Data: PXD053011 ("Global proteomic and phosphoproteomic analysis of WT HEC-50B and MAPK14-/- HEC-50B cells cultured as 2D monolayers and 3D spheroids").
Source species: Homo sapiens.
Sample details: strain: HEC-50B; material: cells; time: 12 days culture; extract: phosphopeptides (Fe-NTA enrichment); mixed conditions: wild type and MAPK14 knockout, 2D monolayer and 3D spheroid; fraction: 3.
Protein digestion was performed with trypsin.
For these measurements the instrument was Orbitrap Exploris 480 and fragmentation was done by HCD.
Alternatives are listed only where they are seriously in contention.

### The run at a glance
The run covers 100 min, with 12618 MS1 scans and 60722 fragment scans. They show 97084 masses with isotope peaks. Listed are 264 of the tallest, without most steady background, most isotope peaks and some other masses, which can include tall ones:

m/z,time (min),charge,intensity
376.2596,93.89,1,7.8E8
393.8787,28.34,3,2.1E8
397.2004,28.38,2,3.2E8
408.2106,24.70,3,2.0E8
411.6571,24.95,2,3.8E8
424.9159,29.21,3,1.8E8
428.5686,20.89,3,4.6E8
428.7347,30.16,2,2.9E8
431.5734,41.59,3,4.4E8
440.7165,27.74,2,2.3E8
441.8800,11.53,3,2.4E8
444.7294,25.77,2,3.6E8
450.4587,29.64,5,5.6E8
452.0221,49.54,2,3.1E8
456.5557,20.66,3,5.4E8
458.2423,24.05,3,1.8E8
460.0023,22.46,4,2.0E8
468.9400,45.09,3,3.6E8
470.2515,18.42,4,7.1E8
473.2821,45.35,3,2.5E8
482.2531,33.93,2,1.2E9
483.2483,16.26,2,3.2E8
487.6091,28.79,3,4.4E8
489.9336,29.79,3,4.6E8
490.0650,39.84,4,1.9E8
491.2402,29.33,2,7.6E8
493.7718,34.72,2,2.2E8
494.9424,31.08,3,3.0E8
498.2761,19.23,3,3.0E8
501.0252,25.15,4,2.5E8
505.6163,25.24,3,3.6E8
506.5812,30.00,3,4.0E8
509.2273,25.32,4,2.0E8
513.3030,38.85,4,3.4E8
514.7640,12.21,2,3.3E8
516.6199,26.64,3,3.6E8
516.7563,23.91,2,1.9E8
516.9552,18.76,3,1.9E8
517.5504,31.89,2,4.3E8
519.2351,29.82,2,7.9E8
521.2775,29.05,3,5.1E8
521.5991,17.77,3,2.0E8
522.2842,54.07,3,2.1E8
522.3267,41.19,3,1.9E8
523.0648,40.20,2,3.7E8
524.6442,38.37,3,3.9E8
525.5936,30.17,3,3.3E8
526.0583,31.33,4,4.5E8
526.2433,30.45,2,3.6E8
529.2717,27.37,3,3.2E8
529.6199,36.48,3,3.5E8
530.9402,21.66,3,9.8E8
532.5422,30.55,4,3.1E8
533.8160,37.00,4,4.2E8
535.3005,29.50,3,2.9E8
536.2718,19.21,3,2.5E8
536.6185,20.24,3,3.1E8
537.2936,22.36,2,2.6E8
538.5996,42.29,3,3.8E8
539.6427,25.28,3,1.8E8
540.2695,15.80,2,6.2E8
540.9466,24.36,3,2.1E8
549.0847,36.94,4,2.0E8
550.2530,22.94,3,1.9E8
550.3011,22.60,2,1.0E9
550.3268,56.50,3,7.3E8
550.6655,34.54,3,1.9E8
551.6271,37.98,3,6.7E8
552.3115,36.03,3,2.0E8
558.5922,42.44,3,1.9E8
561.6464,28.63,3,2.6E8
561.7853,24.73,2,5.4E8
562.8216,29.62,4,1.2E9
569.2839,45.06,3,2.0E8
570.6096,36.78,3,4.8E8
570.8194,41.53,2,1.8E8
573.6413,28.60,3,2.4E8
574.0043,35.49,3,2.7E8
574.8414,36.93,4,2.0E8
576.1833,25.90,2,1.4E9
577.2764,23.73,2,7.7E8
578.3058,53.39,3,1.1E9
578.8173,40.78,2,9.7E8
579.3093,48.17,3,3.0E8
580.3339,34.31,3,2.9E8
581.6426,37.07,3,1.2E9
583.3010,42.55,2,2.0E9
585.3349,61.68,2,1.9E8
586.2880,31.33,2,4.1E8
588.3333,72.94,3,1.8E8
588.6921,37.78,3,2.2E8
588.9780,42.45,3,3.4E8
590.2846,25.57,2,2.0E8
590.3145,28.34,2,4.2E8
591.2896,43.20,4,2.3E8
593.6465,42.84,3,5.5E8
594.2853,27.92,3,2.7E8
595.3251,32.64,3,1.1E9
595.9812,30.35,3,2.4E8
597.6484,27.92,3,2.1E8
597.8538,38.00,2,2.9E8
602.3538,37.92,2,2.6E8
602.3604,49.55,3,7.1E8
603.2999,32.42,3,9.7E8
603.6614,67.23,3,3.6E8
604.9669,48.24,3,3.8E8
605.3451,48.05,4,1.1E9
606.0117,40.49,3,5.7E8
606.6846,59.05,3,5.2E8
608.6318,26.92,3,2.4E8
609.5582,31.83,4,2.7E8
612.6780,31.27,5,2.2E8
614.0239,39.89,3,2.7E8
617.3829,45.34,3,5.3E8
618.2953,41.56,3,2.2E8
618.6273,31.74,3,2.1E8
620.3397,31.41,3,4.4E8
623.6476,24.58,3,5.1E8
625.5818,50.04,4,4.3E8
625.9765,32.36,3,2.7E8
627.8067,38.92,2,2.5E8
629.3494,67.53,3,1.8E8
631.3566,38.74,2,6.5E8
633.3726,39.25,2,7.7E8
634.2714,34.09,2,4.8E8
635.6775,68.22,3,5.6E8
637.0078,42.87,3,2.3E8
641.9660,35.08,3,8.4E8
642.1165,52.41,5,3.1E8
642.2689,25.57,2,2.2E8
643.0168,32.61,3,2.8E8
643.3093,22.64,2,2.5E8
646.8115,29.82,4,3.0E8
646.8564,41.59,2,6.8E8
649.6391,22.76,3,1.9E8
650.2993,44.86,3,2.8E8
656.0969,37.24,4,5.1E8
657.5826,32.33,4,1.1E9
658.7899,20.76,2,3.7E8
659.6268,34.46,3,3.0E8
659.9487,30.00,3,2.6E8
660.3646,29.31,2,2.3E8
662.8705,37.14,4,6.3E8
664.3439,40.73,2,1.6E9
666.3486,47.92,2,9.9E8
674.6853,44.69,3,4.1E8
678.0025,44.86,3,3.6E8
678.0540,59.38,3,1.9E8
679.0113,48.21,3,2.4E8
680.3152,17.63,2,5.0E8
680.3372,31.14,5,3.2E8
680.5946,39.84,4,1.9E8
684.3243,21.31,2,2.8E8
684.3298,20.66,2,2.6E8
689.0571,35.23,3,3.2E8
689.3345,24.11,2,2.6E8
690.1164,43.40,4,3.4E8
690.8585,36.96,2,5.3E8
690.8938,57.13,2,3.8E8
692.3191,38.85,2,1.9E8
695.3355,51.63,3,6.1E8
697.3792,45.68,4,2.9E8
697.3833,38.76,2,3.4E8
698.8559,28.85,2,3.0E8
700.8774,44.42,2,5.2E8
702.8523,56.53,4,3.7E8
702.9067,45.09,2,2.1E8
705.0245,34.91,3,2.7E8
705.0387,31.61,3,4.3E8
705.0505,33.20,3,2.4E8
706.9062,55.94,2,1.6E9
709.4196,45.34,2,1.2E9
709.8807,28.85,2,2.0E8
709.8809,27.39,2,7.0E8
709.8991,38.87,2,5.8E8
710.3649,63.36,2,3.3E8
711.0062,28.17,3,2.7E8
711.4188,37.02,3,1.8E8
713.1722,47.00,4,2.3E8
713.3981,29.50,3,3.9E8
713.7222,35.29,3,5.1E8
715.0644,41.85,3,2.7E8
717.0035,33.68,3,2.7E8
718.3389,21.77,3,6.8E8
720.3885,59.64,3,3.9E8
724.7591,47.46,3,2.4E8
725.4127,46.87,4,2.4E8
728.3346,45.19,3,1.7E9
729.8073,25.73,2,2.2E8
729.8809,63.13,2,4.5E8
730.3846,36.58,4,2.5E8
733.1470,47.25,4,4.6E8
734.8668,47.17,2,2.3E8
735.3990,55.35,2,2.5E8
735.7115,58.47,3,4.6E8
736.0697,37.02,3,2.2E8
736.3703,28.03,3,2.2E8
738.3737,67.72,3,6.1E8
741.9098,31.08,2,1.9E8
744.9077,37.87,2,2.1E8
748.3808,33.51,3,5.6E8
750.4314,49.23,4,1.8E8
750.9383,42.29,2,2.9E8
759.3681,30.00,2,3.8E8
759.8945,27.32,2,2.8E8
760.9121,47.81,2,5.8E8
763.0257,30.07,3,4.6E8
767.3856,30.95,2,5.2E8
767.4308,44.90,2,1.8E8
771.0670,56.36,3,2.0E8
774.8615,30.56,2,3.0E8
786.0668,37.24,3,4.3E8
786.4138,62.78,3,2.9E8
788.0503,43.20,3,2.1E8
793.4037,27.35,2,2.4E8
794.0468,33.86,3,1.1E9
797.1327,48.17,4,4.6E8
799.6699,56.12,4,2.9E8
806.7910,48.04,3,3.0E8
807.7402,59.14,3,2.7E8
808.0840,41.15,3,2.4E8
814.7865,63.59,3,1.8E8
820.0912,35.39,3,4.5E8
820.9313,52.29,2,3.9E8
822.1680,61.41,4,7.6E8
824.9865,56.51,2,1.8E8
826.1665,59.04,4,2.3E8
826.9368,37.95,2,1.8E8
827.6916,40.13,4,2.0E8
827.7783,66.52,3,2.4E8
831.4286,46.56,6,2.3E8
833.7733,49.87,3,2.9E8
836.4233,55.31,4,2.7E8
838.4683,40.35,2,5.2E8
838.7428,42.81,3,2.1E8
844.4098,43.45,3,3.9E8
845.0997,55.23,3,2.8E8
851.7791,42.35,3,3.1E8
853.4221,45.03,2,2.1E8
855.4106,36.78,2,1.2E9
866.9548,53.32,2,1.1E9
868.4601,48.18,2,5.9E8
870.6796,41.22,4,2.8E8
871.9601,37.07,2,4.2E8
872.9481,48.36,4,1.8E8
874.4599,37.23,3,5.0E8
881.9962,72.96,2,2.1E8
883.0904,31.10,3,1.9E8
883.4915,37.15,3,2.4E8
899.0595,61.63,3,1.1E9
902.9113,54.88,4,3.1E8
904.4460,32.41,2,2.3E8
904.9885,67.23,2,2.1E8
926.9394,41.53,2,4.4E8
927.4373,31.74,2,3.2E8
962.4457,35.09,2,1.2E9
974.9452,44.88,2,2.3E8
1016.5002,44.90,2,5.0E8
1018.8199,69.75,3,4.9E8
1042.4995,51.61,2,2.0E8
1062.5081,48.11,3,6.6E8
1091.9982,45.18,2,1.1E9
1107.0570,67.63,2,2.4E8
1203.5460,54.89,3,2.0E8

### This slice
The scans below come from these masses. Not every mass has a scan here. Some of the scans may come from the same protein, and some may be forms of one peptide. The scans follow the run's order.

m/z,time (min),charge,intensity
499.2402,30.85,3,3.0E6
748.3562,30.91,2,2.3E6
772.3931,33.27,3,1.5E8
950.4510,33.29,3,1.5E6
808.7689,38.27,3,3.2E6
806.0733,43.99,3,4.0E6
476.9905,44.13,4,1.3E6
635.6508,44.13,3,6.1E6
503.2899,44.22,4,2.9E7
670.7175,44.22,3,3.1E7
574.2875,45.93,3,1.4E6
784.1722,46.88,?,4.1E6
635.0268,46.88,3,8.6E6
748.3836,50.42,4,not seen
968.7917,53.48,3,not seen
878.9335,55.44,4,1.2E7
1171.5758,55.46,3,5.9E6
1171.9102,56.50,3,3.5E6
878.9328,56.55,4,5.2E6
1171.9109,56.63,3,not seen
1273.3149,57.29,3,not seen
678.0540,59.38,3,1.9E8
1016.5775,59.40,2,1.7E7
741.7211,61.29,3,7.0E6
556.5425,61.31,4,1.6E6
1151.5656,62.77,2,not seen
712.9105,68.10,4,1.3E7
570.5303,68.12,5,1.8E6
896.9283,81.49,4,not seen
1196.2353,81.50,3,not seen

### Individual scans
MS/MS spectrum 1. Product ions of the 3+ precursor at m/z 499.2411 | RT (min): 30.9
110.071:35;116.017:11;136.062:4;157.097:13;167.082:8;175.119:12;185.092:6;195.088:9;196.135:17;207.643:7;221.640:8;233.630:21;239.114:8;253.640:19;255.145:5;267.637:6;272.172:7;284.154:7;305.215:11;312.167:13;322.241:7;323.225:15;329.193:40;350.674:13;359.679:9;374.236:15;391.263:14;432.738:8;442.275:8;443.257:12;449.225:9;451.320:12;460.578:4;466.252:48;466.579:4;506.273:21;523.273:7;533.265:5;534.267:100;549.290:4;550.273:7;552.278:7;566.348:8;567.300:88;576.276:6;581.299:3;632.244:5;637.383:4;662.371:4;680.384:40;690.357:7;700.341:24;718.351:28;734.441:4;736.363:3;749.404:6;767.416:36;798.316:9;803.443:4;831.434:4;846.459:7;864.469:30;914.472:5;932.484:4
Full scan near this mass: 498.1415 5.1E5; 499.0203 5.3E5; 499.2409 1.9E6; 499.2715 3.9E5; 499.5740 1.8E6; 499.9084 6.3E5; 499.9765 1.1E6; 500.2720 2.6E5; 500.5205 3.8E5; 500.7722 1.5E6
Peptide call: (+304.21)-S(+79.97)C(+57.02)PSITHGPR, probability 99%
Peaks accounted for:
ion	m/z
H immonium	110.071
int(PS-CO)	157.097
int(PS-H2O)	167.082
y1	175.119
int(PS)	185.092
int(HG)	195.088
y4 2+	233.630
int(TH)	239.114
y2-NH3	255.145
y2	272.172
y5 2+	284.154
intact tag	305.215
y3-NH3	312.167
y3	329.193
y8 2+	432.738
y4-NH3	449.225
y4	466.252
precursor-H3PO4 3+	466.579
b2-H3PO4	534.267
y5-H2O	549.290
y5-NH3	550.273
y5	567.300
b2	632.244
y6-H2O	662.371
y6	680.384
b4-H3PO4	718.351
y7-H2O	749.404
y7	767.416
b4-H2O	798.316
b5-H3PO4	831.434
y8-H2O	846.459
y8	864.469
b6-H3PO4	932.484

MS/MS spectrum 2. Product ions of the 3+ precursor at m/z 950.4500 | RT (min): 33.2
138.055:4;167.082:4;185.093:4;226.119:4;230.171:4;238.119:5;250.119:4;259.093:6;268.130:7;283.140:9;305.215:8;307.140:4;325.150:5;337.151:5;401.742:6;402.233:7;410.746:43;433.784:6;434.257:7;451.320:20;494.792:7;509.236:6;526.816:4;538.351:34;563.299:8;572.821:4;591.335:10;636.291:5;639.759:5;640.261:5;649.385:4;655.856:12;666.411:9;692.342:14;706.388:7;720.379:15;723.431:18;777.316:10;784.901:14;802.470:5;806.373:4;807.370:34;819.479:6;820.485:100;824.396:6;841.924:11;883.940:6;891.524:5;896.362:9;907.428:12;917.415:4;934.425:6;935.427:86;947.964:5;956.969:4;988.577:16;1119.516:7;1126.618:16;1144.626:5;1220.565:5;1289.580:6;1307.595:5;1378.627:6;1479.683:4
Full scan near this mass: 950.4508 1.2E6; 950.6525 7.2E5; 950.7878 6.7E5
Peptide call: (+304.21)-EEEDQPSTSATQSS(+79.97)PAPGQSK(+304.21), probability 80%; or (+304.21)-EEEDQPSTSATQS(+79.97)SPAPGQSK(+304.21), probability 15%
Peaks accounted for (first sequence):
ion	m/z
int(PS-H2O)	167.082
int(PS)	185.093
int(QP)	226.119
int(EE)	259.093
int(PGQ)	283.140
intact tag	305.215
y5-H2O 2+	401.742
y5-NH3 2+	402.233
y5 2+	410.746
b1	434.257
y1	451.320
y7 2+	494.792
y2	538.351
b2	563.299
y9-H3PO4 2+	572.821
y3-NH3	649.385
y3	666.411
b3	692.342
y4	723.431
y5-H2O	802.470
b4	807.370
y5	820.485
y6	891.524
a5	907.428
b5-H2O	917.415
b5	935.427
y7	988.577
b7	1119.516
y9-H3PO4	1144.626
b8	1220.565
b9-H2O	1289.580
b9	1307.595
b10	1378.627
b11	1479.683

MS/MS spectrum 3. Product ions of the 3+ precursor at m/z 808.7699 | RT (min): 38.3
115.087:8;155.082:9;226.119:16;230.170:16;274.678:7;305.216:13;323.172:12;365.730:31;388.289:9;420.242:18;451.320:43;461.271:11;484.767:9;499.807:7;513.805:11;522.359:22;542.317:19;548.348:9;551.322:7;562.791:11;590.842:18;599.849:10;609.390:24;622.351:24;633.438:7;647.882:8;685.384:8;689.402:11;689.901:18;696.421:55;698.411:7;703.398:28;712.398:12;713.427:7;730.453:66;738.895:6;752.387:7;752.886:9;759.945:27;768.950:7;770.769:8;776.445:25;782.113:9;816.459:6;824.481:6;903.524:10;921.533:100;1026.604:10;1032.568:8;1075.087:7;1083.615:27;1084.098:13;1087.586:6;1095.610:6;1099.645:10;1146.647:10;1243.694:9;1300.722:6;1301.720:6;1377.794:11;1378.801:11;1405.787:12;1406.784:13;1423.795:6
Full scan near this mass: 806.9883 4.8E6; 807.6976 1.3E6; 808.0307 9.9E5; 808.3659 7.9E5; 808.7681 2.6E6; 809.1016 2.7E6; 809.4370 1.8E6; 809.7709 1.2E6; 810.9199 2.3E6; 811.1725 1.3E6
Peptide call: (+304.21)-AQC(+57.02)PRVQVGVGS(+79.97)HAAAK(+304.21), probability 40%
Peaks accounted for:
ion	m/z
intact tag	305.216
y1	451.320
y8-H3PO4 2+	513.805
y2	522.359
y9-H3PO4 2+	542.317
y8 2+	562.791
b8 2+	622.351
y8-H3PO4	1026.604
y9-H3PO4	1083.615
b8	1243.694
b9	1300.722
b9 isotope	1301.720

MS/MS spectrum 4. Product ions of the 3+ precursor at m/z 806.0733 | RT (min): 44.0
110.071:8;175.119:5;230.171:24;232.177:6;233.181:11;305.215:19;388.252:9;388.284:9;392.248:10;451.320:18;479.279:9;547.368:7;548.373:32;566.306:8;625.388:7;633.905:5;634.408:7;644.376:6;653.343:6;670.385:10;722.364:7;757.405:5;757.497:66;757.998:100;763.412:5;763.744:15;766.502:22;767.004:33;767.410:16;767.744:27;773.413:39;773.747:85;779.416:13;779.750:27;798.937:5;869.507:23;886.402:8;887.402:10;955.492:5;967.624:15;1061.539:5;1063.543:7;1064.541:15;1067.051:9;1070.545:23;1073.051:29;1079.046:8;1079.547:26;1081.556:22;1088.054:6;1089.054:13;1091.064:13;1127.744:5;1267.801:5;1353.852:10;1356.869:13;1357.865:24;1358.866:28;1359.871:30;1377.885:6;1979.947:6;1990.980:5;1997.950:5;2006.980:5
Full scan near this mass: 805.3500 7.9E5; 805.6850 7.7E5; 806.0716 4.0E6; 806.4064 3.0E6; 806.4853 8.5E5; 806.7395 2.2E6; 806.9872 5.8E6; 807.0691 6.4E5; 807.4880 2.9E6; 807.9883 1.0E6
Peptide call: (+304.21)-SSSSS(+79.97)QESLNRPFSSK(+304.21), probability 85%
Peaks accounted for:
ion	m/z
intact tag	305.215
b1	392.248
y1	451.320
b2	479.279
b3	566.306
y3	625.388
b4	653.343
y9 2+	670.385
b5-H3PO4	722.364
precursor-H3PO4 3+	773.413
precursor-H3PO4 3+ isotope	773.747
y11 2+	798.937
y5	869.507

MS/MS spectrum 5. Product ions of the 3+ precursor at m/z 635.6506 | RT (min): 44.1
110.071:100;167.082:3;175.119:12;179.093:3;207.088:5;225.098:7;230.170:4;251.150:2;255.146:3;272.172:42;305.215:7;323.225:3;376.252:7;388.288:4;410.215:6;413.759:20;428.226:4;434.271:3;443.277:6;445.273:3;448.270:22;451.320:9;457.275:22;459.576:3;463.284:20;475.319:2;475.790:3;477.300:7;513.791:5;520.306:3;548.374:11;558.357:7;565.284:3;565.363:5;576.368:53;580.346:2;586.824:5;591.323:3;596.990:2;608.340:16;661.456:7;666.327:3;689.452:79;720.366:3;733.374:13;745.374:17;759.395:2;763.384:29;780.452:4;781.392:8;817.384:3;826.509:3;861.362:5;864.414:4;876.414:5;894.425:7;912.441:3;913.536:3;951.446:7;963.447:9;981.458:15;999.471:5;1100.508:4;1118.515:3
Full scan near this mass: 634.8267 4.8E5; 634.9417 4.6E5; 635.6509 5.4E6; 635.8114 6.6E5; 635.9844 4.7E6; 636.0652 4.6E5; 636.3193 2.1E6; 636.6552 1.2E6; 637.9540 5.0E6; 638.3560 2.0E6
Peptide call: (+304.21)-ASLLHSMPTHSS(+79.97)PR, probability 90%; or (+304.21)-ASLLHSMPTHS(+79.97)SPR, probability 5%
Peaks accounted for (first sequence):
ion	m/z
H immonium	110.071
y1	175.119
int(HS-H2O)	207.088
int(HS)	225.098
int(LH)	251.150
y2-NH3	255.146
y2	272.172
intact tag	305.215
b1	376.252
b5 2+	413.759
y4-H3PO4	428.226
b2-H2O	445.273
b6-H2O 2+	448.270
b6 2+	457.275
b2	463.284
b7-H2O 2+	513.791
a3	548.374
b3-H2O	558.357
y5-H3PO4	565.284
b3	576.368
a4	661.456
y6-H3PO4	666.327
b4	689.452
y7-H3PO4	763.384
b12 2+	817.384
b5	826.509
y7	861.362
y8-H3PO4	894.425
b6	913.536
y9-H3PO4	981.458
y10-H3PO4	1118.515

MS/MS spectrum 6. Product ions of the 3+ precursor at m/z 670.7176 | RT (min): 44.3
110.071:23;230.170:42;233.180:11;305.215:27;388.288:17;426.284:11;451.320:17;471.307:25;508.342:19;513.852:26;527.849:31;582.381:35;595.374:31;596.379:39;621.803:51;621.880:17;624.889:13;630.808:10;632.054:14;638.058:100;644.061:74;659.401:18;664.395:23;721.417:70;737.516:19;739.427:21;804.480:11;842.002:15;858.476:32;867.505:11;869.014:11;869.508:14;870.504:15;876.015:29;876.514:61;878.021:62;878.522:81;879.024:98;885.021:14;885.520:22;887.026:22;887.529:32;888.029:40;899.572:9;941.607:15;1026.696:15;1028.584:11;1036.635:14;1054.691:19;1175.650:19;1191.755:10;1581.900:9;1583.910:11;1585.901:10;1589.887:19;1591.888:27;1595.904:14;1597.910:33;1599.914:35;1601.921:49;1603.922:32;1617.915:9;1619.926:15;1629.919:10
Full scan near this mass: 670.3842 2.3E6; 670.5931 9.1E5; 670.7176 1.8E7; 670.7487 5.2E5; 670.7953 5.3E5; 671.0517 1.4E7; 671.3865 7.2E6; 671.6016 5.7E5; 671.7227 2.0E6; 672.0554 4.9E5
Peptide call: (+304.21)-K(+304.21)FGLHGS(+79.97)SGK(+304.21), probability 99%
Peaks accounted for:
ion	m/z
H immonium	110.071
intact tag	305.215
y1	451.320
b3 2+	471.307
y2	508.342
b4 2+	527.849
y3	595.374
b5 2+	596.379
b6 2+	624.889
precursor-H3PO4 3+	638.058
b7-H3PO4 2+	659.401
y4-H3PO4	664.395
y5-H3PO4	721.417
b1	737.516
y6-H3PO4	858.476
b3	941.607
a4	1026.696
y8-H3PO4	1028.584
b4	1054.691
y9-H3PO4	1175.650
b5	1191.755

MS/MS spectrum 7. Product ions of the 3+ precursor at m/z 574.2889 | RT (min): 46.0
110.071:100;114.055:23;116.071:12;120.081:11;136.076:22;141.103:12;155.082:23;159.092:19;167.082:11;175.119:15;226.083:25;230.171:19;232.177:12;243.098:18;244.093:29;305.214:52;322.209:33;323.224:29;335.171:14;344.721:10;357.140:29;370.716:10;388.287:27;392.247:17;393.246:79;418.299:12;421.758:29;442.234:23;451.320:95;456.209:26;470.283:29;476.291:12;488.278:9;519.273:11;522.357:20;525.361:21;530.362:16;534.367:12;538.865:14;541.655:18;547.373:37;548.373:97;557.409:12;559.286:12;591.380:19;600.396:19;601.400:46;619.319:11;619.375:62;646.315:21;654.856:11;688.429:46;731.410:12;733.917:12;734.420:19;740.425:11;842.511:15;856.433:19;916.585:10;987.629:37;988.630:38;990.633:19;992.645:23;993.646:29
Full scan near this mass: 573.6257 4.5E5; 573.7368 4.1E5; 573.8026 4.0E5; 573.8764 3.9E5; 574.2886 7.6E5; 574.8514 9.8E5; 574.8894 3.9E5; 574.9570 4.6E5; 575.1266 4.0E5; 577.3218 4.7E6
Peptide call: (+42.01)-AENVVEPGPPS(+79.97)AK(+304.21), probability 99%
Peaks accounted for:
ion	m/z
b1	114.055
b2	243.098
intact tag	305.214
y4-H3PO4 2+	344.721
b3	357.140
y5-H3PO4 2+	393.246
y6-H3PO4 2+	421.758
y5 2+	442.234
y1	451.320
b4	456.209
y7-H3PO4 2+	470.283
y7 2+	519.273
y2	522.357
y3-H3PO4	591.380
y4-H3PO4	688.429
y6-H3PO4	842.511

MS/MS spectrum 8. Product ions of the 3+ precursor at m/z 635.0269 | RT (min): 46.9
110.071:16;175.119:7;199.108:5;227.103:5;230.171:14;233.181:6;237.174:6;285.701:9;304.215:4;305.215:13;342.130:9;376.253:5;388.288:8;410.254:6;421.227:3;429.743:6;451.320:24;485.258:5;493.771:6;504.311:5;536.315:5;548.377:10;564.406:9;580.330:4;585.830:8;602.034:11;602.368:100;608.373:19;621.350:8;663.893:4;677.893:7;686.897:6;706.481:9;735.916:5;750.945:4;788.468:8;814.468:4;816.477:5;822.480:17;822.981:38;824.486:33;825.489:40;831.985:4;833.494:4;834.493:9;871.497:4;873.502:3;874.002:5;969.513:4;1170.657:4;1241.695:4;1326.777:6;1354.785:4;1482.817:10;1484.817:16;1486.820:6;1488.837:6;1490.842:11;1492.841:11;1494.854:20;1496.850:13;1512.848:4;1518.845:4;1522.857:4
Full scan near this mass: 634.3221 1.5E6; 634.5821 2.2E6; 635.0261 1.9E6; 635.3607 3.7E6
Peptide call: (+304.21)-AQS(+79.97)REQLAALK(+304.21), probability 98%
Peaks accounted for:
ion	m/z
intact tag	305.215
b1	376.253
b5-H3PO4 2+	429.743
y1	451.320
b6-H3PO4 2+	493.771
b2	504.311
y2	564.406
b8-H3PO4 2+	585.830
precursor-H3PO4 3+	602.368
y8-NH3 2+	608.373
b9-H3PO4 2+	621.350
b10-H3PO4 2+	677.893
y4	706.481
b8-H3PO4	1170.657
b9-H3PO4	1241.695
b10-H3PO4	1354.785

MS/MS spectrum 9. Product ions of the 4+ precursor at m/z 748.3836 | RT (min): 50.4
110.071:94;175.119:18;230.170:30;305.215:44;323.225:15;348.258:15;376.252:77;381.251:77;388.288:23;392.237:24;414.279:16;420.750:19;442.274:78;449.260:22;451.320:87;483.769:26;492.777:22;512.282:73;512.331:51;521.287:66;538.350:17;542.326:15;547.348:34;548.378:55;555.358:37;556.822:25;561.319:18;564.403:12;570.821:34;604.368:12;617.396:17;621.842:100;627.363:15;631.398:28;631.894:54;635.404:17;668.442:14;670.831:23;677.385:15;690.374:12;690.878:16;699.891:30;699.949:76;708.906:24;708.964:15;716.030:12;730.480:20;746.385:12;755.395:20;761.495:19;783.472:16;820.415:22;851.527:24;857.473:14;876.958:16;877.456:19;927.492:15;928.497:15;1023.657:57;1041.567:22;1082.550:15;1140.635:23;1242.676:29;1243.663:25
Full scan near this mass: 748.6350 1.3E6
Peptide call: (+304.21)-HILDGGSGVIMEHPGEES(+79.97)PGRK(+304.21), probability 99%
Peaks accounted for:
ion	m/z
H immonium	110.071
intact tag	305.215
y4 2+	381.251
b4 2+	392.237
a1	414.279
b5 2+	420.750
b1	442.274
b6 2+	449.260
y1	451.320
b7-H2O 2+	483.769
b7 2+	492.777
b8-H2O 2+	512.282
b8 2+	521.287
b2	555.358
b9 2+	570.821
y9-H3PO4 2+	621.842
b10 2+	627.363
b3	668.442
y9 2+	670.831
y10-H3PO4 2+	690.374
y10-H3PO4 2+ isotope	690.878
y4	761.495
b4	783.472
y12-H3PO4 2+	820.415
y13-H3PO4 2+	876.958
y13-H3PO4 2+ isotope	877.456
y5	928.497
b8	1041.567
b9	1140.635
y9-H3PO4	1242.676

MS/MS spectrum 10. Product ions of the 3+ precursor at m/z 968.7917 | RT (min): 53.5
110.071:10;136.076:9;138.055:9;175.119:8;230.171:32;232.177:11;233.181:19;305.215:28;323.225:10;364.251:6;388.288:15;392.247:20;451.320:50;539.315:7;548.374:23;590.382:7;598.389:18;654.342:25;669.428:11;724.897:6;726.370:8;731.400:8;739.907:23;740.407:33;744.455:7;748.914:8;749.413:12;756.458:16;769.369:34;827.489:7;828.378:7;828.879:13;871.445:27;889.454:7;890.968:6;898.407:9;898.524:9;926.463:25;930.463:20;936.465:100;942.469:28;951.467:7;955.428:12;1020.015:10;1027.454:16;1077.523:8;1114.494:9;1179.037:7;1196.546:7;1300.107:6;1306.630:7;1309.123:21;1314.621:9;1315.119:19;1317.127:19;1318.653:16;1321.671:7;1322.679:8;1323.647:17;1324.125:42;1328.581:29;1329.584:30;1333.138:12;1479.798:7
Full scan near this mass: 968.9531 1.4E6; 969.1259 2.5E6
Peptide call: (+304.21)-SFDDEESVDGNRPSS(+79.97)AASAFK(+304.21), probability 60%; or (+304.21)-SFDDEESVDGNRPS(+79.97)SAASAFK(+304.21), probability 40%
Peaks accounted for (first sequence):
ion	m/z
intact tag	305.215
a1	364.251
b1	392.247
y1	451.320
b2	539.315
y2	598.389
b3	654.342
y3	669.428
y12-H3PO4 2+	739.907
y12-H3PO4 2+ isotope	740.407
y4	756.458
b4	769.369
y5	827.489
b12 2+	828.378
b12 2+ isotope	828.879
b5	898.407
y6	898.524
b6	1027.454
b7	1114.494
b9	1328.581
b9 isotope	1329.584

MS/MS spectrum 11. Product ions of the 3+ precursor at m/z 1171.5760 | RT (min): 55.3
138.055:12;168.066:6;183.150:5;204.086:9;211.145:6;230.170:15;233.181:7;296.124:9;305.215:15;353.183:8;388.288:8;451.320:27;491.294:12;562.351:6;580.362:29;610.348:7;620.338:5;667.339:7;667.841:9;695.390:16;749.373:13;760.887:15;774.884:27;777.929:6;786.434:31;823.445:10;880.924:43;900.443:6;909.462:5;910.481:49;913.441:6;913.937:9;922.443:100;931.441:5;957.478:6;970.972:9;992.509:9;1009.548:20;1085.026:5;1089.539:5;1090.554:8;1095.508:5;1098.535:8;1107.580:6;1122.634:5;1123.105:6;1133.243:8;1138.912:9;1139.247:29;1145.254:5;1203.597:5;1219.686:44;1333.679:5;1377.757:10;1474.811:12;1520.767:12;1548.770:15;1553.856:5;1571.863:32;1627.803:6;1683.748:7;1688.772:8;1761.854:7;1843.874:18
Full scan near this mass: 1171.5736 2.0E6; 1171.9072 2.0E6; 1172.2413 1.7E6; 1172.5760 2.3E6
Peptide call: (+304.21)-WEETRTPESQPDT(+79.97)PPGTPLVSQDEK(+304.21), probability 99%
Peaks accounted for:
ion	m/z
int(PL-CO)	183.150
int(PL)	211.145
intact tag	305.215
int(PPGT)	353.183
y1	451.320
b1	491.294
y2-H2O	562.351
y2	580.362
y8 2+	610.348
b2	620.338
b8 2+	667.339
b8 2+ isotope	667.841
y3	695.390
b3	749.373
b10 2+	774.884
y12 2+	786.434
y4	823.445
b12 2+	880.924
y5	910.481
b13-H3PO4 2+	922.443
b14-H3PO4 2+	970.972
y6	1009.548
b6-NH3	1090.554
b17-H3PO4 2+	1098.535
b6	1107.580
y7	1122.634
precursor-H3PO4 3+	1138.912
precursor-H3PO4 3+ isotope	1139.247
y8	1219.686
b8	1333.679
y10	1377.757
y11	1474.811
a10	1520.767
b10	1548.770
y12-H2O	1553.856
y12	1571.863
b11-H2O	1627.803
b13-H3PO4	1843.874

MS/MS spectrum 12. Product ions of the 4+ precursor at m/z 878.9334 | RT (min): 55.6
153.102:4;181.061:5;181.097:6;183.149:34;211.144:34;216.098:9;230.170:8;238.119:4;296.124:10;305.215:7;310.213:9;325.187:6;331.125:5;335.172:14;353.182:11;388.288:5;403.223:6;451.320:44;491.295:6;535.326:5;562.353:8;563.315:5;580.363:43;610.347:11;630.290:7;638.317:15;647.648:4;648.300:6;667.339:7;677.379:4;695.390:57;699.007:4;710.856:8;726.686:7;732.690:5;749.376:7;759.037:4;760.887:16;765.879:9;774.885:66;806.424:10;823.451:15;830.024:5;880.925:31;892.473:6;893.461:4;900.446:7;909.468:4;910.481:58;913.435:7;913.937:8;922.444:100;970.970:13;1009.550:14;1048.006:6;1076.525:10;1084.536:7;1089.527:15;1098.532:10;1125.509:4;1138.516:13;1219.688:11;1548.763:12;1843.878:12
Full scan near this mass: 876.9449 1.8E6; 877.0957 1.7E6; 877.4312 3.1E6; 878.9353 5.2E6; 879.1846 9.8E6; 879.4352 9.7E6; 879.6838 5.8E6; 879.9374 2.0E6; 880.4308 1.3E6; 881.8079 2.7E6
The same neutral mass as scan 11, in a different charge state and at about the same time. Shared peaks include that scan's y1, y2, y3, y4, y5, y6, y8 and y8 2+.
Peptide call: (+304.21)-WEETRTPESQPDT(+79.97)PPGTPLVSQDEK(+304.21), probability 99%
Peaks accounted for:
ion	m/z
int(PL-CO)	183.149
int(PL)	211.144
int(SQ)	216.098
intact tag	305.215
int(PLV)	310.213
int(SQD)	331.125
int(PPGT)	353.182
y4-H2O 2+	403.223
y1	451.320
b1	491.295
y2-H2O	562.353
int(PPGTPL)	563.315
y2	580.363
y8 2+	610.347
b8 2+	667.339
y3-H2O	677.379
y3	695.390
b9 2+	710.856
b3	749.376
b10-H2O 2+	765.879
b10 2+	774.885
y4-NH3	806.424
y4	823.451
b12 2+	880.925
y5-H2O	892.473
y5-NH3	893.461
y5	910.481
b13-H3PO4 2+	922.444
b14-H3PO4 2+	970.970
y6	1009.550
b16-H3PO4 2+	1048.006
b17-H3PO4 2+	1098.532
b17-H2O 2+	1138.516
y8	1219.688
b10	1548.763
b13-H3PO4	1843.878

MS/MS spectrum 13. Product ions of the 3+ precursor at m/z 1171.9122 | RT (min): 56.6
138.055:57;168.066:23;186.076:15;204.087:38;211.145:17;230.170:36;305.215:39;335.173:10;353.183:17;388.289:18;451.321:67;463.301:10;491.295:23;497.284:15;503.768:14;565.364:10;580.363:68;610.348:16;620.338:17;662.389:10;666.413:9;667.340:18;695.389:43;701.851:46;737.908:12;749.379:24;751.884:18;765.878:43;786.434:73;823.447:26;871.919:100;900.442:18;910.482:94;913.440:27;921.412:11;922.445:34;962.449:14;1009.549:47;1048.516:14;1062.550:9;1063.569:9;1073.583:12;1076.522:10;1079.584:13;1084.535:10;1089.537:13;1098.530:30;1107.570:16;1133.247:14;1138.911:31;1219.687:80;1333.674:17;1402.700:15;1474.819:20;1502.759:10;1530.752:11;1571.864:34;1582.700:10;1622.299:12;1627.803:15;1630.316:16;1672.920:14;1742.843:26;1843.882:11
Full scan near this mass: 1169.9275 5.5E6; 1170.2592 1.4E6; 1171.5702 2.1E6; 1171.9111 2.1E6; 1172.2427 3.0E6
Peptide call: (+304.21)-WEETRTPES(+79.97)QPDTPPGTPLVSQDEK(+304.21) selected as M+1, probability 99%
Peaks accounted for:
ion	m/z
int(PL)	211.145
intact tag	305.215
int(TPPG)	353.183
y1	451.321
a1	463.301
b1	491.295
b5 2+	503.768
y2	580.363
y8 2+	610.348
b2	620.338
b8 2+	667.340
y3	695.389
b9-H3PO4 2+	701.851
y11 2+	737.908
b3	749.379
b10-H3PO4 2+	765.878
y12 2+	786.434
y4	823.447
b12-H3PO4 2+	871.919
y5	910.482
b13-H3PO4 2+	922.445
y6	1009.549
a6	1079.584
b17-H3PO4 2+	1098.530
b6	1107.570
precursor-H3PO4 3+	1138.911
y8	1219.687
b8	1333.674
b9-H3PO4	1402.700
y11	1474.819
b10-H3PO4	1530.752
y12	1571.864
b11-H3PO4	1627.803
y13	1672.920
b12-H3PO4	1742.843
b13-H3PO4	1843.882

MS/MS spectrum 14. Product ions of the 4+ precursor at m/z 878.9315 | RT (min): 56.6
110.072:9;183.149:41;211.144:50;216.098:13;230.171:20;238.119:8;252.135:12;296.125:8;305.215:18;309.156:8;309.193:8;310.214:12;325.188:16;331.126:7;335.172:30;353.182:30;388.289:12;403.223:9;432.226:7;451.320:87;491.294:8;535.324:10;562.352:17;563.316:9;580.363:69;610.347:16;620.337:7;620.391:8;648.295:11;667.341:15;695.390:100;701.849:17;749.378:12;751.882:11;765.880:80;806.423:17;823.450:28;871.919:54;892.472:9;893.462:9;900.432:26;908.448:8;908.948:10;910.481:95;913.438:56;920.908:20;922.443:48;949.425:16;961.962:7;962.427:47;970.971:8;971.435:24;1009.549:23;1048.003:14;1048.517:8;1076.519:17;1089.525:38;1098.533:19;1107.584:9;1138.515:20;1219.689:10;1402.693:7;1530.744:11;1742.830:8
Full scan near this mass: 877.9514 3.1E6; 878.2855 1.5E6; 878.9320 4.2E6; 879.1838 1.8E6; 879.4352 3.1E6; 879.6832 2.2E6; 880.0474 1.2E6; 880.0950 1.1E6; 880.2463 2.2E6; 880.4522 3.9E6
Same precursor as scan 12. A modification may sit on another residue here, which would move the fragments between the two sites. Recurring here: scan 12's y1, y2, y3, y4, y5, y6, y8 and y8 2+.
Peptide call: (+304.21)-WEETRTPES(+79.97)QPDTPPGTPLVSQDEK(+304.21), probability 95%
Peaks accounted for:
ion	m/z
int(PL-CO)	183.149
int(PL)	211.144
int(SQ)	216.098
int(PPG)	252.135
intact tag	305.215
int(PLV)	310.214
int(SQD)	331.126
int(TPPG)	353.182
y4-H2O 2+	403.223
y1	451.320
b1	491.294
y2-H2O	562.352
int(PPGTPL)	563.316
y2	580.363
y8 2+	610.347
b2	620.337
b8 2+	667.341
y3	695.390
b9-H3PO4 2+	701.849
b3	749.378
b10-H3PO4 2+	765.880
y4-NH3	806.423
y4	823.450
b12-H3PO4 2+	871.919
y5-H2O	892.472
y5-NH3	893.462
y5	910.481
b12 2+	920.908
b13-H3PO4 2+	922.443
b13-H2O 2+	962.427
b14-H3PO4 2+	970.971
b13 2+	971.435
y6	1009.549
b16-H3PO4 2+	1048.003
b17-H3PO4 2+	1098.533
b6	1107.584
b17-H2O 2+	1138.515
y8	1219.689
b9-H3PO4	1402.693
b10-H3PO4	1530.744
b12-H3PO4	1742.830

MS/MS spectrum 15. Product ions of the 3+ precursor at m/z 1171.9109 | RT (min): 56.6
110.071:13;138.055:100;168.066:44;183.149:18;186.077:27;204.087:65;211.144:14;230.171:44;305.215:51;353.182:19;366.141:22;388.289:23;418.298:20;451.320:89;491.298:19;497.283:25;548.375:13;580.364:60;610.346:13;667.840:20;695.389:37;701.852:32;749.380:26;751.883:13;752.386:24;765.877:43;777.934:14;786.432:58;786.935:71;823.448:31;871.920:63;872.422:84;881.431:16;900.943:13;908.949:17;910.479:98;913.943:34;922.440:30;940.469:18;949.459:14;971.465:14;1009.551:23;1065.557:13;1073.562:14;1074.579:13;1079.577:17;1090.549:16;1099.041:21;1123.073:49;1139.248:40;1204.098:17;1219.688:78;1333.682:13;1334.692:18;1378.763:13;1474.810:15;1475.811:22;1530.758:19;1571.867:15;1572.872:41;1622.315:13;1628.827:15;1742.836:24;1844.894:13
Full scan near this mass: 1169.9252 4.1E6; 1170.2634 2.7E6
Peptide call: (+304.21)-WEETRTPES(+79.97)QPDTPPGTPLVSQDEK(+304.21) selected as M+1, probability 90%; or (+304.21)-WEETRT(+79.97)PESQPDTPPGTPLVSQDEK(+304.21) selected as M+1, probability 5%
Peaks accounted for (first sequence):
ion	m/z
int(PL-CO)	183.149
int(PL)	211.144
intact tag	305.215
int(TPPG)	353.182
y1	451.320
b1	491.298
y2	580.364
y8 2+	610.346
y3	695.389
b9-H3PO4 2+	701.852
b3	749.380
b10-H3PO4 2+	765.877
y12 2+	786.432
y12 2+ isotope	786.935
y4	823.448
b12-H3PO4 2+	871.920
b12-H3PO4 2+ isotope	872.422
y5	910.479
b13-H3PO4 2+	922.440
y6	1009.551
b6-NH3	1090.549
y8	1219.688
b8	1333.682
b8 isotope	1334.692
y11	1474.810
y11 isotope	1475.811
b10-H3PO4	1530.758
y12	1571.867
y12 isotope	1572.872
b12-H3PO4	1742.836

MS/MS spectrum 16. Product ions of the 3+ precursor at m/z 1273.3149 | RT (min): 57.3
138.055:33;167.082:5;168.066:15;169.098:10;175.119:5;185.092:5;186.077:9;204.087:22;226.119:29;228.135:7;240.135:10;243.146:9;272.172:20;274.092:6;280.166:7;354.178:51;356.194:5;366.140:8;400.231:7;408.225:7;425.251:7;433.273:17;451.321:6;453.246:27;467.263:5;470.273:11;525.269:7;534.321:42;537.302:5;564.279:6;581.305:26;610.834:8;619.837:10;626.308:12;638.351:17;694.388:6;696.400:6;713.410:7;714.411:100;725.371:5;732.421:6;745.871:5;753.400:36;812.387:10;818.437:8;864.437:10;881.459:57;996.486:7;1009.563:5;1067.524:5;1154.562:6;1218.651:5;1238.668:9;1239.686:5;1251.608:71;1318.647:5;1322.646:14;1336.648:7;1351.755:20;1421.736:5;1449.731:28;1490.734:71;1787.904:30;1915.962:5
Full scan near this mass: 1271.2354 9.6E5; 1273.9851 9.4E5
Peptide call: (+304.21)-QTPT(+79.97)PPTTQLPQQVQPSLPAAPSADQPQQQPR selected as M+1, probability 90%; or (+304.21)-QTPTPPT(+79.97)TQLPQQVQPSLPAAPSADQPQQQPR selected as M+1, probability 5%
Peaks accounted for (first sequence):
ion	m/z
int(PS-H2O)	167.082
int(PA)	169.098
y1	175.119
int(PS)	185.092
int(PQ)	226.119
int(QV)	228.135
int(PAA)	240.135
y2	272.172
int(PQQ)	354.178
int(QQV)	356.194
y3	400.231
b1	433.273
int(PQQV)	453.246
int(QLPQ)	467.263
int(PPTTQ)	525.269
b2	534.321
int(PSLPAA)	537.302
int(PQQVQ)	581.305
y11 2+	626.308
int(PPTTQL)	638.351
b4-H3PO4	714.411
y14 2+	745.871
y6	753.400
b4	812.387
y7-NH3	864.437
y7	881.459
y8	996.486
b7-H3PO4	1009.563
y9	1067.524
y10	1154.562
b9-H3PO4	1238.668
y11	1251.608
b9-H2O	1318.647
y12	1322.646
b9	1336.648
b10-H3PO4	1351.755
a10	1421.736
b10	1449.731
y14	1490.734
y17	1787.904
y18	1915.962

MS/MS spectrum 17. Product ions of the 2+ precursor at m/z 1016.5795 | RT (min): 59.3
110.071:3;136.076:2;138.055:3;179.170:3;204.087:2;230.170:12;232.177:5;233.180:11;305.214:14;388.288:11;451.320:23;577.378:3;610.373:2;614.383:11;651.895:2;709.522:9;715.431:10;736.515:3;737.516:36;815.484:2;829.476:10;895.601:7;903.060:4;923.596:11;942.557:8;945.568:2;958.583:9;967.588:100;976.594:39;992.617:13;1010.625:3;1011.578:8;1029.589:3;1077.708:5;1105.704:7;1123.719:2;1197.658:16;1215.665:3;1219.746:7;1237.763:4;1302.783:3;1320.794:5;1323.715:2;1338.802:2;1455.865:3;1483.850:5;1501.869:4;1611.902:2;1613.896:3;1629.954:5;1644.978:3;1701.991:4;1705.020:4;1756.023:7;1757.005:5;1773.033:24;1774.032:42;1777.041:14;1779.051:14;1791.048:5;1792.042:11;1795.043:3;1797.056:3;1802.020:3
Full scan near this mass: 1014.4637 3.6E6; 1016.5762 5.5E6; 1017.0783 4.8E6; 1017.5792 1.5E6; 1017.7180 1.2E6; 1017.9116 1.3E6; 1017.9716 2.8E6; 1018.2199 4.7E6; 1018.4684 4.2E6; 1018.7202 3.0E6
Peptide call: (+304.21)-K(+304.21)WS(+79.97)LNTYK(+304.21), probability 99%
Peaks accounted for:
ion	m/z
Y immonium	136.076
intact tag	305.214
y1	451.320
b5-H3PO4 2+	610.373
y2	614.383
a1	709.522
y3	715.431
b1	737.516
y4	829.476
a2	895.601
b2	923.596
y5	942.557
precursor-H3PO4 2+	967.588
b3-H3PO4	992.617
y6-H3PO4	1011.578
b4-H3PO4	1105.704
y7-H3PO4	1197.658
b5-H3PO4	1219.746
b6-H3PO4	1320.794
b7-H3PO4	1483.850

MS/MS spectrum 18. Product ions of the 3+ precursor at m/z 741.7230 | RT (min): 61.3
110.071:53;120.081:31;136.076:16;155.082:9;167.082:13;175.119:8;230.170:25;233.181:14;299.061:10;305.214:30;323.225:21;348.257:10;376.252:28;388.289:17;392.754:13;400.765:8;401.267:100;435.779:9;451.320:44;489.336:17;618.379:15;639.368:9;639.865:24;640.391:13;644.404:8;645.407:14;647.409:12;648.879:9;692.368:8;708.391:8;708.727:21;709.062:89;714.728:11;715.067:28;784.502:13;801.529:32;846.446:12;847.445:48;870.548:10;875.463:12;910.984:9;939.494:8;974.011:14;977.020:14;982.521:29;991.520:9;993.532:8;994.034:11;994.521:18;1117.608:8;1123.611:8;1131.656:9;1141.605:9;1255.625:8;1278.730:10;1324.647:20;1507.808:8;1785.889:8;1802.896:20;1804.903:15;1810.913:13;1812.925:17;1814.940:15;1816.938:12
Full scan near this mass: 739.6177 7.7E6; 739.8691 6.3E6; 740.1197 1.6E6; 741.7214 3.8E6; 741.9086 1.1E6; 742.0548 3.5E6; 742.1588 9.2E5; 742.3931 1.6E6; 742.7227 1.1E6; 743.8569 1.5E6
Peptide call: (+304.21)-ALENDFFNS(+79.97)PPRK(+304.21), probability 99%
Peaks accounted for:
ion	m/z
F immonium	120.081
intact tag	305.214
a1	348.257
b1	376.252
y4-NH3 2+	392.754
y4 2+	401.267
y5-H3PO4 2+	435.779
y1	451.320
b2	489.336
b3	618.379
y8-H3PO4 2+	639.865
precursor-H3PO4 3+	709.062
y4-NH3	784.502
y4	801.529
b5	847.445
y5-H3PO4	870.548
y12-H3PO4 2+	875.463
b6	994.521
y7-H3PO4	1131.656
b8	1255.625
y8-H3PO4	1278.730
b9-H3PO4	1324.647
y10-H3PO4	1507.808

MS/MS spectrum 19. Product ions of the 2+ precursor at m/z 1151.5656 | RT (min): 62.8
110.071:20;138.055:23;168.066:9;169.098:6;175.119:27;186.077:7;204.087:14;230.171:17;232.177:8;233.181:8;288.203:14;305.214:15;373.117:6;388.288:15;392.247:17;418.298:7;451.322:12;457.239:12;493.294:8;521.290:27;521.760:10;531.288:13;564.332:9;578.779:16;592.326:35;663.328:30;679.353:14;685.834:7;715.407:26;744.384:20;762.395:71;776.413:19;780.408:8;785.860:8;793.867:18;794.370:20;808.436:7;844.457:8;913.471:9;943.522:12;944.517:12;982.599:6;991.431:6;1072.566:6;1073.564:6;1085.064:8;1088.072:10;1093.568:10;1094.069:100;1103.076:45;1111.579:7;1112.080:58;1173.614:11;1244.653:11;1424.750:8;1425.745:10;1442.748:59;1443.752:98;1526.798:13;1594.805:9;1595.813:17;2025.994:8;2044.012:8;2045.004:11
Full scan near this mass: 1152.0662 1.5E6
Peptide call: (+304.21)-SEAST(+79.97)PTATEVEALGGELR, probability 95%
Peaks accounted for:
ion	m/z
y1	175.119
y2	288.203
intact tag	305.214
b1	392.247
y4-NH3	457.239
a2	493.294
b2	521.290
y5	531.288
a3	564.332
b3	592.326
b4	679.353
y7	715.407
b5-H3PO4	762.395
y8	844.457
y9	943.522
y9 isotope	944.517
y10	1072.566
y10 isotope	1073.564
y11	1173.614
y12	1244.653
y14-H2O	1424.750
y14-H2O isotope	1425.745
y14	1442.748
y14 isotope	1443.752

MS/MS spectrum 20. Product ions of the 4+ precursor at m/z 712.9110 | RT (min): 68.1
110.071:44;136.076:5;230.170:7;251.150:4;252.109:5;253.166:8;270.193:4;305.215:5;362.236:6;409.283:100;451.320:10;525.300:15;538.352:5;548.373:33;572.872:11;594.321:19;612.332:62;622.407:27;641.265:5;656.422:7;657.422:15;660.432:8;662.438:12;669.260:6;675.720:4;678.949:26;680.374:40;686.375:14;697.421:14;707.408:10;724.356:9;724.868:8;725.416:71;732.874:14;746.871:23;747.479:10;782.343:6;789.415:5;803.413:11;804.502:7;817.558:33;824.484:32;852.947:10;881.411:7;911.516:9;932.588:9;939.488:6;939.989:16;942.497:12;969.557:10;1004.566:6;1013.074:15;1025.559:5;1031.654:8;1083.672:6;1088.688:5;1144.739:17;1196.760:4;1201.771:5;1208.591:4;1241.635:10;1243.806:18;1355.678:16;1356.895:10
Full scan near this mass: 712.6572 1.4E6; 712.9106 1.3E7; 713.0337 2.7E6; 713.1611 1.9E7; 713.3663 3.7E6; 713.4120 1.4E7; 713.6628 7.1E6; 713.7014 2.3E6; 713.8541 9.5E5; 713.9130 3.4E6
Peptide call: (+304.21)-GYSLVSGGTDNHLVLVDLRPK(+304.21), probability 99%
Peaks accounted for:
ion	m/z
H immonium	110.071
Y immonium	136.076
int(HL)	251.150
int(NH)	252.109
int(LR)	270.193
intact tag	305.215
b1	362.236
y4 2+	409.283
y1	451.320
b2	525.300
y2	548.373
y7 2+	572.872
b3-H2O	594.321
b3	612.332
y8 2+	622.407
y16 3+	675.720
y9 2+	678.949
a4	697.421
b4-H2O	707.408
b4	725.416
b12 2+	746.871
y10 2+	747.479
b13 2+	803.413
y11 2+	804.502
y4	817.558
b5	824.484
b14 2+	852.947
b6	911.516
y5	932.588
y15 2+	969.557
y16-NH3 2+	1004.566
y16 2+	1013.074
b8	1025.559
y6	1031.654
y7	1144.739
b10	1241.635
y8	1243.806
b11	1355.678
y9	1356.895

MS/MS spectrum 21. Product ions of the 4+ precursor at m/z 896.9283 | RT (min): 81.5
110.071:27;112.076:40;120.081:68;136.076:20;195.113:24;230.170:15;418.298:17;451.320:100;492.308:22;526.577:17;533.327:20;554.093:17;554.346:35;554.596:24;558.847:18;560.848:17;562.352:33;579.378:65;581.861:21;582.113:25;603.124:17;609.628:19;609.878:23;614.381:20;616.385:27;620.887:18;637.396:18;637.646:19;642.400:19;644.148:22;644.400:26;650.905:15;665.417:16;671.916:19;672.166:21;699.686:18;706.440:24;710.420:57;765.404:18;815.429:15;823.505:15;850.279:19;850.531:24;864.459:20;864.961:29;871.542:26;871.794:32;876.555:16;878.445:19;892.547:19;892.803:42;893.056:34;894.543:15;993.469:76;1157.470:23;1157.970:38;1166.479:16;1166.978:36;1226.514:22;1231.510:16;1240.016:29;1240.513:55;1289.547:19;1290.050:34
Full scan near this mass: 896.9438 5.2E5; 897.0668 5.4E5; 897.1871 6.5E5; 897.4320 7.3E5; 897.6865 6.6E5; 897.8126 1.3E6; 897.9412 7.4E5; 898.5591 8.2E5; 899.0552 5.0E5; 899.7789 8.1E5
Peptide call: (+304.21)-LDETDDPDDYGDRESGC(+57.02)SFVLALMQK(+304.21), probability 90%
Peaks accounted for:
ion	m/z
F immonium	120.081
Y immonium	136.076
b1	418.298
y1	451.320
b2	533.327
y2-NH3	562.352
y2	579.378
y3	710.420
y4	823.505
b5	878.445
y5	894.543
b6	993.469
b18-H2O 2+	1157.470
b18-NH3 2+	1157.970
b18 2+	1166.479
b18 2+ isotope	1166.978
b19-NH3 2+	1231.510
b19 2+	1240.016
b19 2+ isotope	1240.513
b20 2+	1289.547
b20 2+ isotope	1290.050

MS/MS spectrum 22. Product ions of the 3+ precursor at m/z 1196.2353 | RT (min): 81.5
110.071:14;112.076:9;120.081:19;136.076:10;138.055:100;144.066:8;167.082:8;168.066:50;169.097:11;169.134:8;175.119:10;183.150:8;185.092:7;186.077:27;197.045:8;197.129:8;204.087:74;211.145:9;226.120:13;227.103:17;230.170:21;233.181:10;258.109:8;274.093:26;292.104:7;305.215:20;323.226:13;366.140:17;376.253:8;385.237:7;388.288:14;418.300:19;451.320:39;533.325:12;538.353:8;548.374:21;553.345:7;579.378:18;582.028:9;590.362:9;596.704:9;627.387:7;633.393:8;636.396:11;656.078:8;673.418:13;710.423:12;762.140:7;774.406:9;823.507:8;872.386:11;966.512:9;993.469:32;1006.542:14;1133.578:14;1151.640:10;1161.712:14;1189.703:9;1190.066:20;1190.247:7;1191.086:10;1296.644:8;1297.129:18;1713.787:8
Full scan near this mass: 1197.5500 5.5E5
Peptide call: (+304.21)-LDETDDPDDYGDRESGC(+57.02)SFVLALMQK(+304.21) selected as M+2, probability 90%
Peaks accounted for:
ion	m/z
F immonium	120.081
Y immonium	136.076
intact tag	305.215
b1	418.300
y1	451.320
b2	533.325
y2	579.378
y8 2+	627.387
y3	710.423
y4	823.507
b6	993.469
y20 2+	1296.644

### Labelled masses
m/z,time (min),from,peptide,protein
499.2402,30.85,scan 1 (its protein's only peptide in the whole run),(+304.21)-S(+79.97)C(+57.02)PSITHGPR,FRMD5 (rests on one peptide)
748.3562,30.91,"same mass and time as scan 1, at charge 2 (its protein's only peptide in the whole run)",(+304.21)-S(+79.97)C(+57.02)PSITHGPR,FRMD5 (rests on one peptide)
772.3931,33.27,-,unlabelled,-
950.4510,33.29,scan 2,(+304.21)-EEEDQPSTSATQSS(+79.97)PAPGQSK(+304.21) (site uncertain),EP300
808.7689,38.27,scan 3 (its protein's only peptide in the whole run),(+304.21)-AQC(+57.02)PRVQVGVGS(+79.97)HAAAK(+304.21) (only a guess),"CENPVL1 (or a close relative), if the peptide is right (rests on one peptide)"
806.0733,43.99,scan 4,(+304.21)-SSSSS(+79.97)QESLNRPFSSK(+304.21),CLASP2
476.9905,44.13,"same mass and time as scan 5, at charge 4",(+304.21)-ASLLHSMPTHSS(+79.97)PR (site uncertain),CLASP2
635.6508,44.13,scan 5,(+304.21)-ASLLHSMPTHSS(+79.97)PR (site uncertain),CLASP2
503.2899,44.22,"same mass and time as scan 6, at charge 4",(+304.21)-K(+304.21)FGLHGS(+79.97)SGK(+304.21),a variant or close relative of EXOC1
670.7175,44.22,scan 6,(+304.21)-K(+304.21)FGLHGS(+79.97)SGK(+304.21),a variant or close relative of EXOC1
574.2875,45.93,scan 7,(+42.01)-AENVVEPGPPS(+79.97)AK(+304.21),EP300
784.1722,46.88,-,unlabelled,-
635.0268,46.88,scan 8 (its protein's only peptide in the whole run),(+304.21)-AQS(+79.97)REQLAALK(+304.21),ATP5IF1 (rests on one peptide)
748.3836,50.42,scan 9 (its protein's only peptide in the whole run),(+304.21)-HILDGGSGVIMEHPGEES(+79.97)PGRK(+304.21),FAM171B (rests on one peptide)
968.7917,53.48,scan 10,(+304.21)-SFDDEESVDGNRPSS(+79.97)AASAFK(+304.21) (site uncertain),CLASP2
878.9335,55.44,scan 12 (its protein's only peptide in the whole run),(+304.21)-WEETRTPESQPDT(+79.97)PPGTPLVSQDEK(+304.21),PNKP (rests on one peptide)
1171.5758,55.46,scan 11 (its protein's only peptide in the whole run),(+304.21)-WEETRTPESQPDT(+79.97)PPGTPLVSQDEK(+304.21),PNKP (rests on one peptide)
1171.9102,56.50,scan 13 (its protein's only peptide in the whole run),(+304.21)-WEETRTPES(+79.97)QPDTPPGTPLVSQDEK(+304.21) selected as M+1,PNKP (rests on one peptide)
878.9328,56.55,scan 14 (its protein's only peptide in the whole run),(+304.21)-WEETRTPES(+79.97)QPDTPPGTPLVSQDEK(+304.21),PNKP (rests on one peptide)
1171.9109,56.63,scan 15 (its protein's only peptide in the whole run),(+304.21)-WEETRTPES(+79.97)QPDTPPGTPLVSQDEK(+304.21) selected as M+1 (site uncertain),PNKP (rests on one peptide)
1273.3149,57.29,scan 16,(+304.21)-QTPT(+79.97)PPTTQLPQQVQPSLPAAPSADQPQQQPR selected as M+1 (site uncertain),EP300
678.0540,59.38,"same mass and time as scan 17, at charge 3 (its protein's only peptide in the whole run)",(+304.21)-K(+304.21)WS(+79.97)LNTYK(+304.21),ARFIP1 (rests on one peptide)
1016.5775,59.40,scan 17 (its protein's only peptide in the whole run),(+304.21)-K(+304.21)WS(+79.97)LNTYK(+304.21),ARFIP1 (rests on one peptide)
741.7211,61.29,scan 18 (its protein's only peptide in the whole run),(+304.21)-ALENDFFNS(+79.97)PPRK(+304.21),RRN3P2 (or a close relative) (rests on one peptide)
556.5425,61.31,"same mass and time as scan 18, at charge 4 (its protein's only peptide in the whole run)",(+304.21)-ALENDFFNS(+79.97)PPRK(+304.21),RRN3P2 (or a close relative) (rests on one peptide)
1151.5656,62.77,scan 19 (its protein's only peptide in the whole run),(+304.21)-SEAST(+79.97)PTATEVEALGGELR,FRMD5 (rests on one peptide)
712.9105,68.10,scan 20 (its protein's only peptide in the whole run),(+304.21)-GYSLVSGGTDNHLVLVDLRPK(+304.21),SHMT2 (rests on one peptide)
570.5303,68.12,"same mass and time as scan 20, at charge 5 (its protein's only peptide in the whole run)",(+304.21)-GYSLVSGGTDNHLVLVDLRPK(+304.21),SHMT2 (rests on one peptide)
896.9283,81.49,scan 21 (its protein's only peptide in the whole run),(+304.21)-LDETDDPDDYGDRESGC(+57.02)SFVLALMQK(+304.21),CAPN1 (rests on one peptide)
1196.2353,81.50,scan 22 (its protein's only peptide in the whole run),(+304.21)-LDETDDPDDYGDRESGC(+57.02)SFVLALMQK(+304.21) selected as M+2,CAPN1 (rests on one peptide)

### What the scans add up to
- Scans 1 and 19: 2 peptides of FERM domain-containing protein 5 (FRMD5, Q7Z6J6). These scans cover residues 351-360 and 462-480 of its 570 residues.
- Scans 2, 7 and 16: 3 peptides of Histone acetyltransferase p300 (EP300, Q09472). These scans cover residues 2-14, 884-915 and 1025-1045 of its 2414 residues.
- Scans 4, 5 and 10: 3 peptides of CLIP-associating protein 2 (CLASP2, O75122). These scans cover residues 8-28, 323-338 and 1002-1015 of its 1294 residues.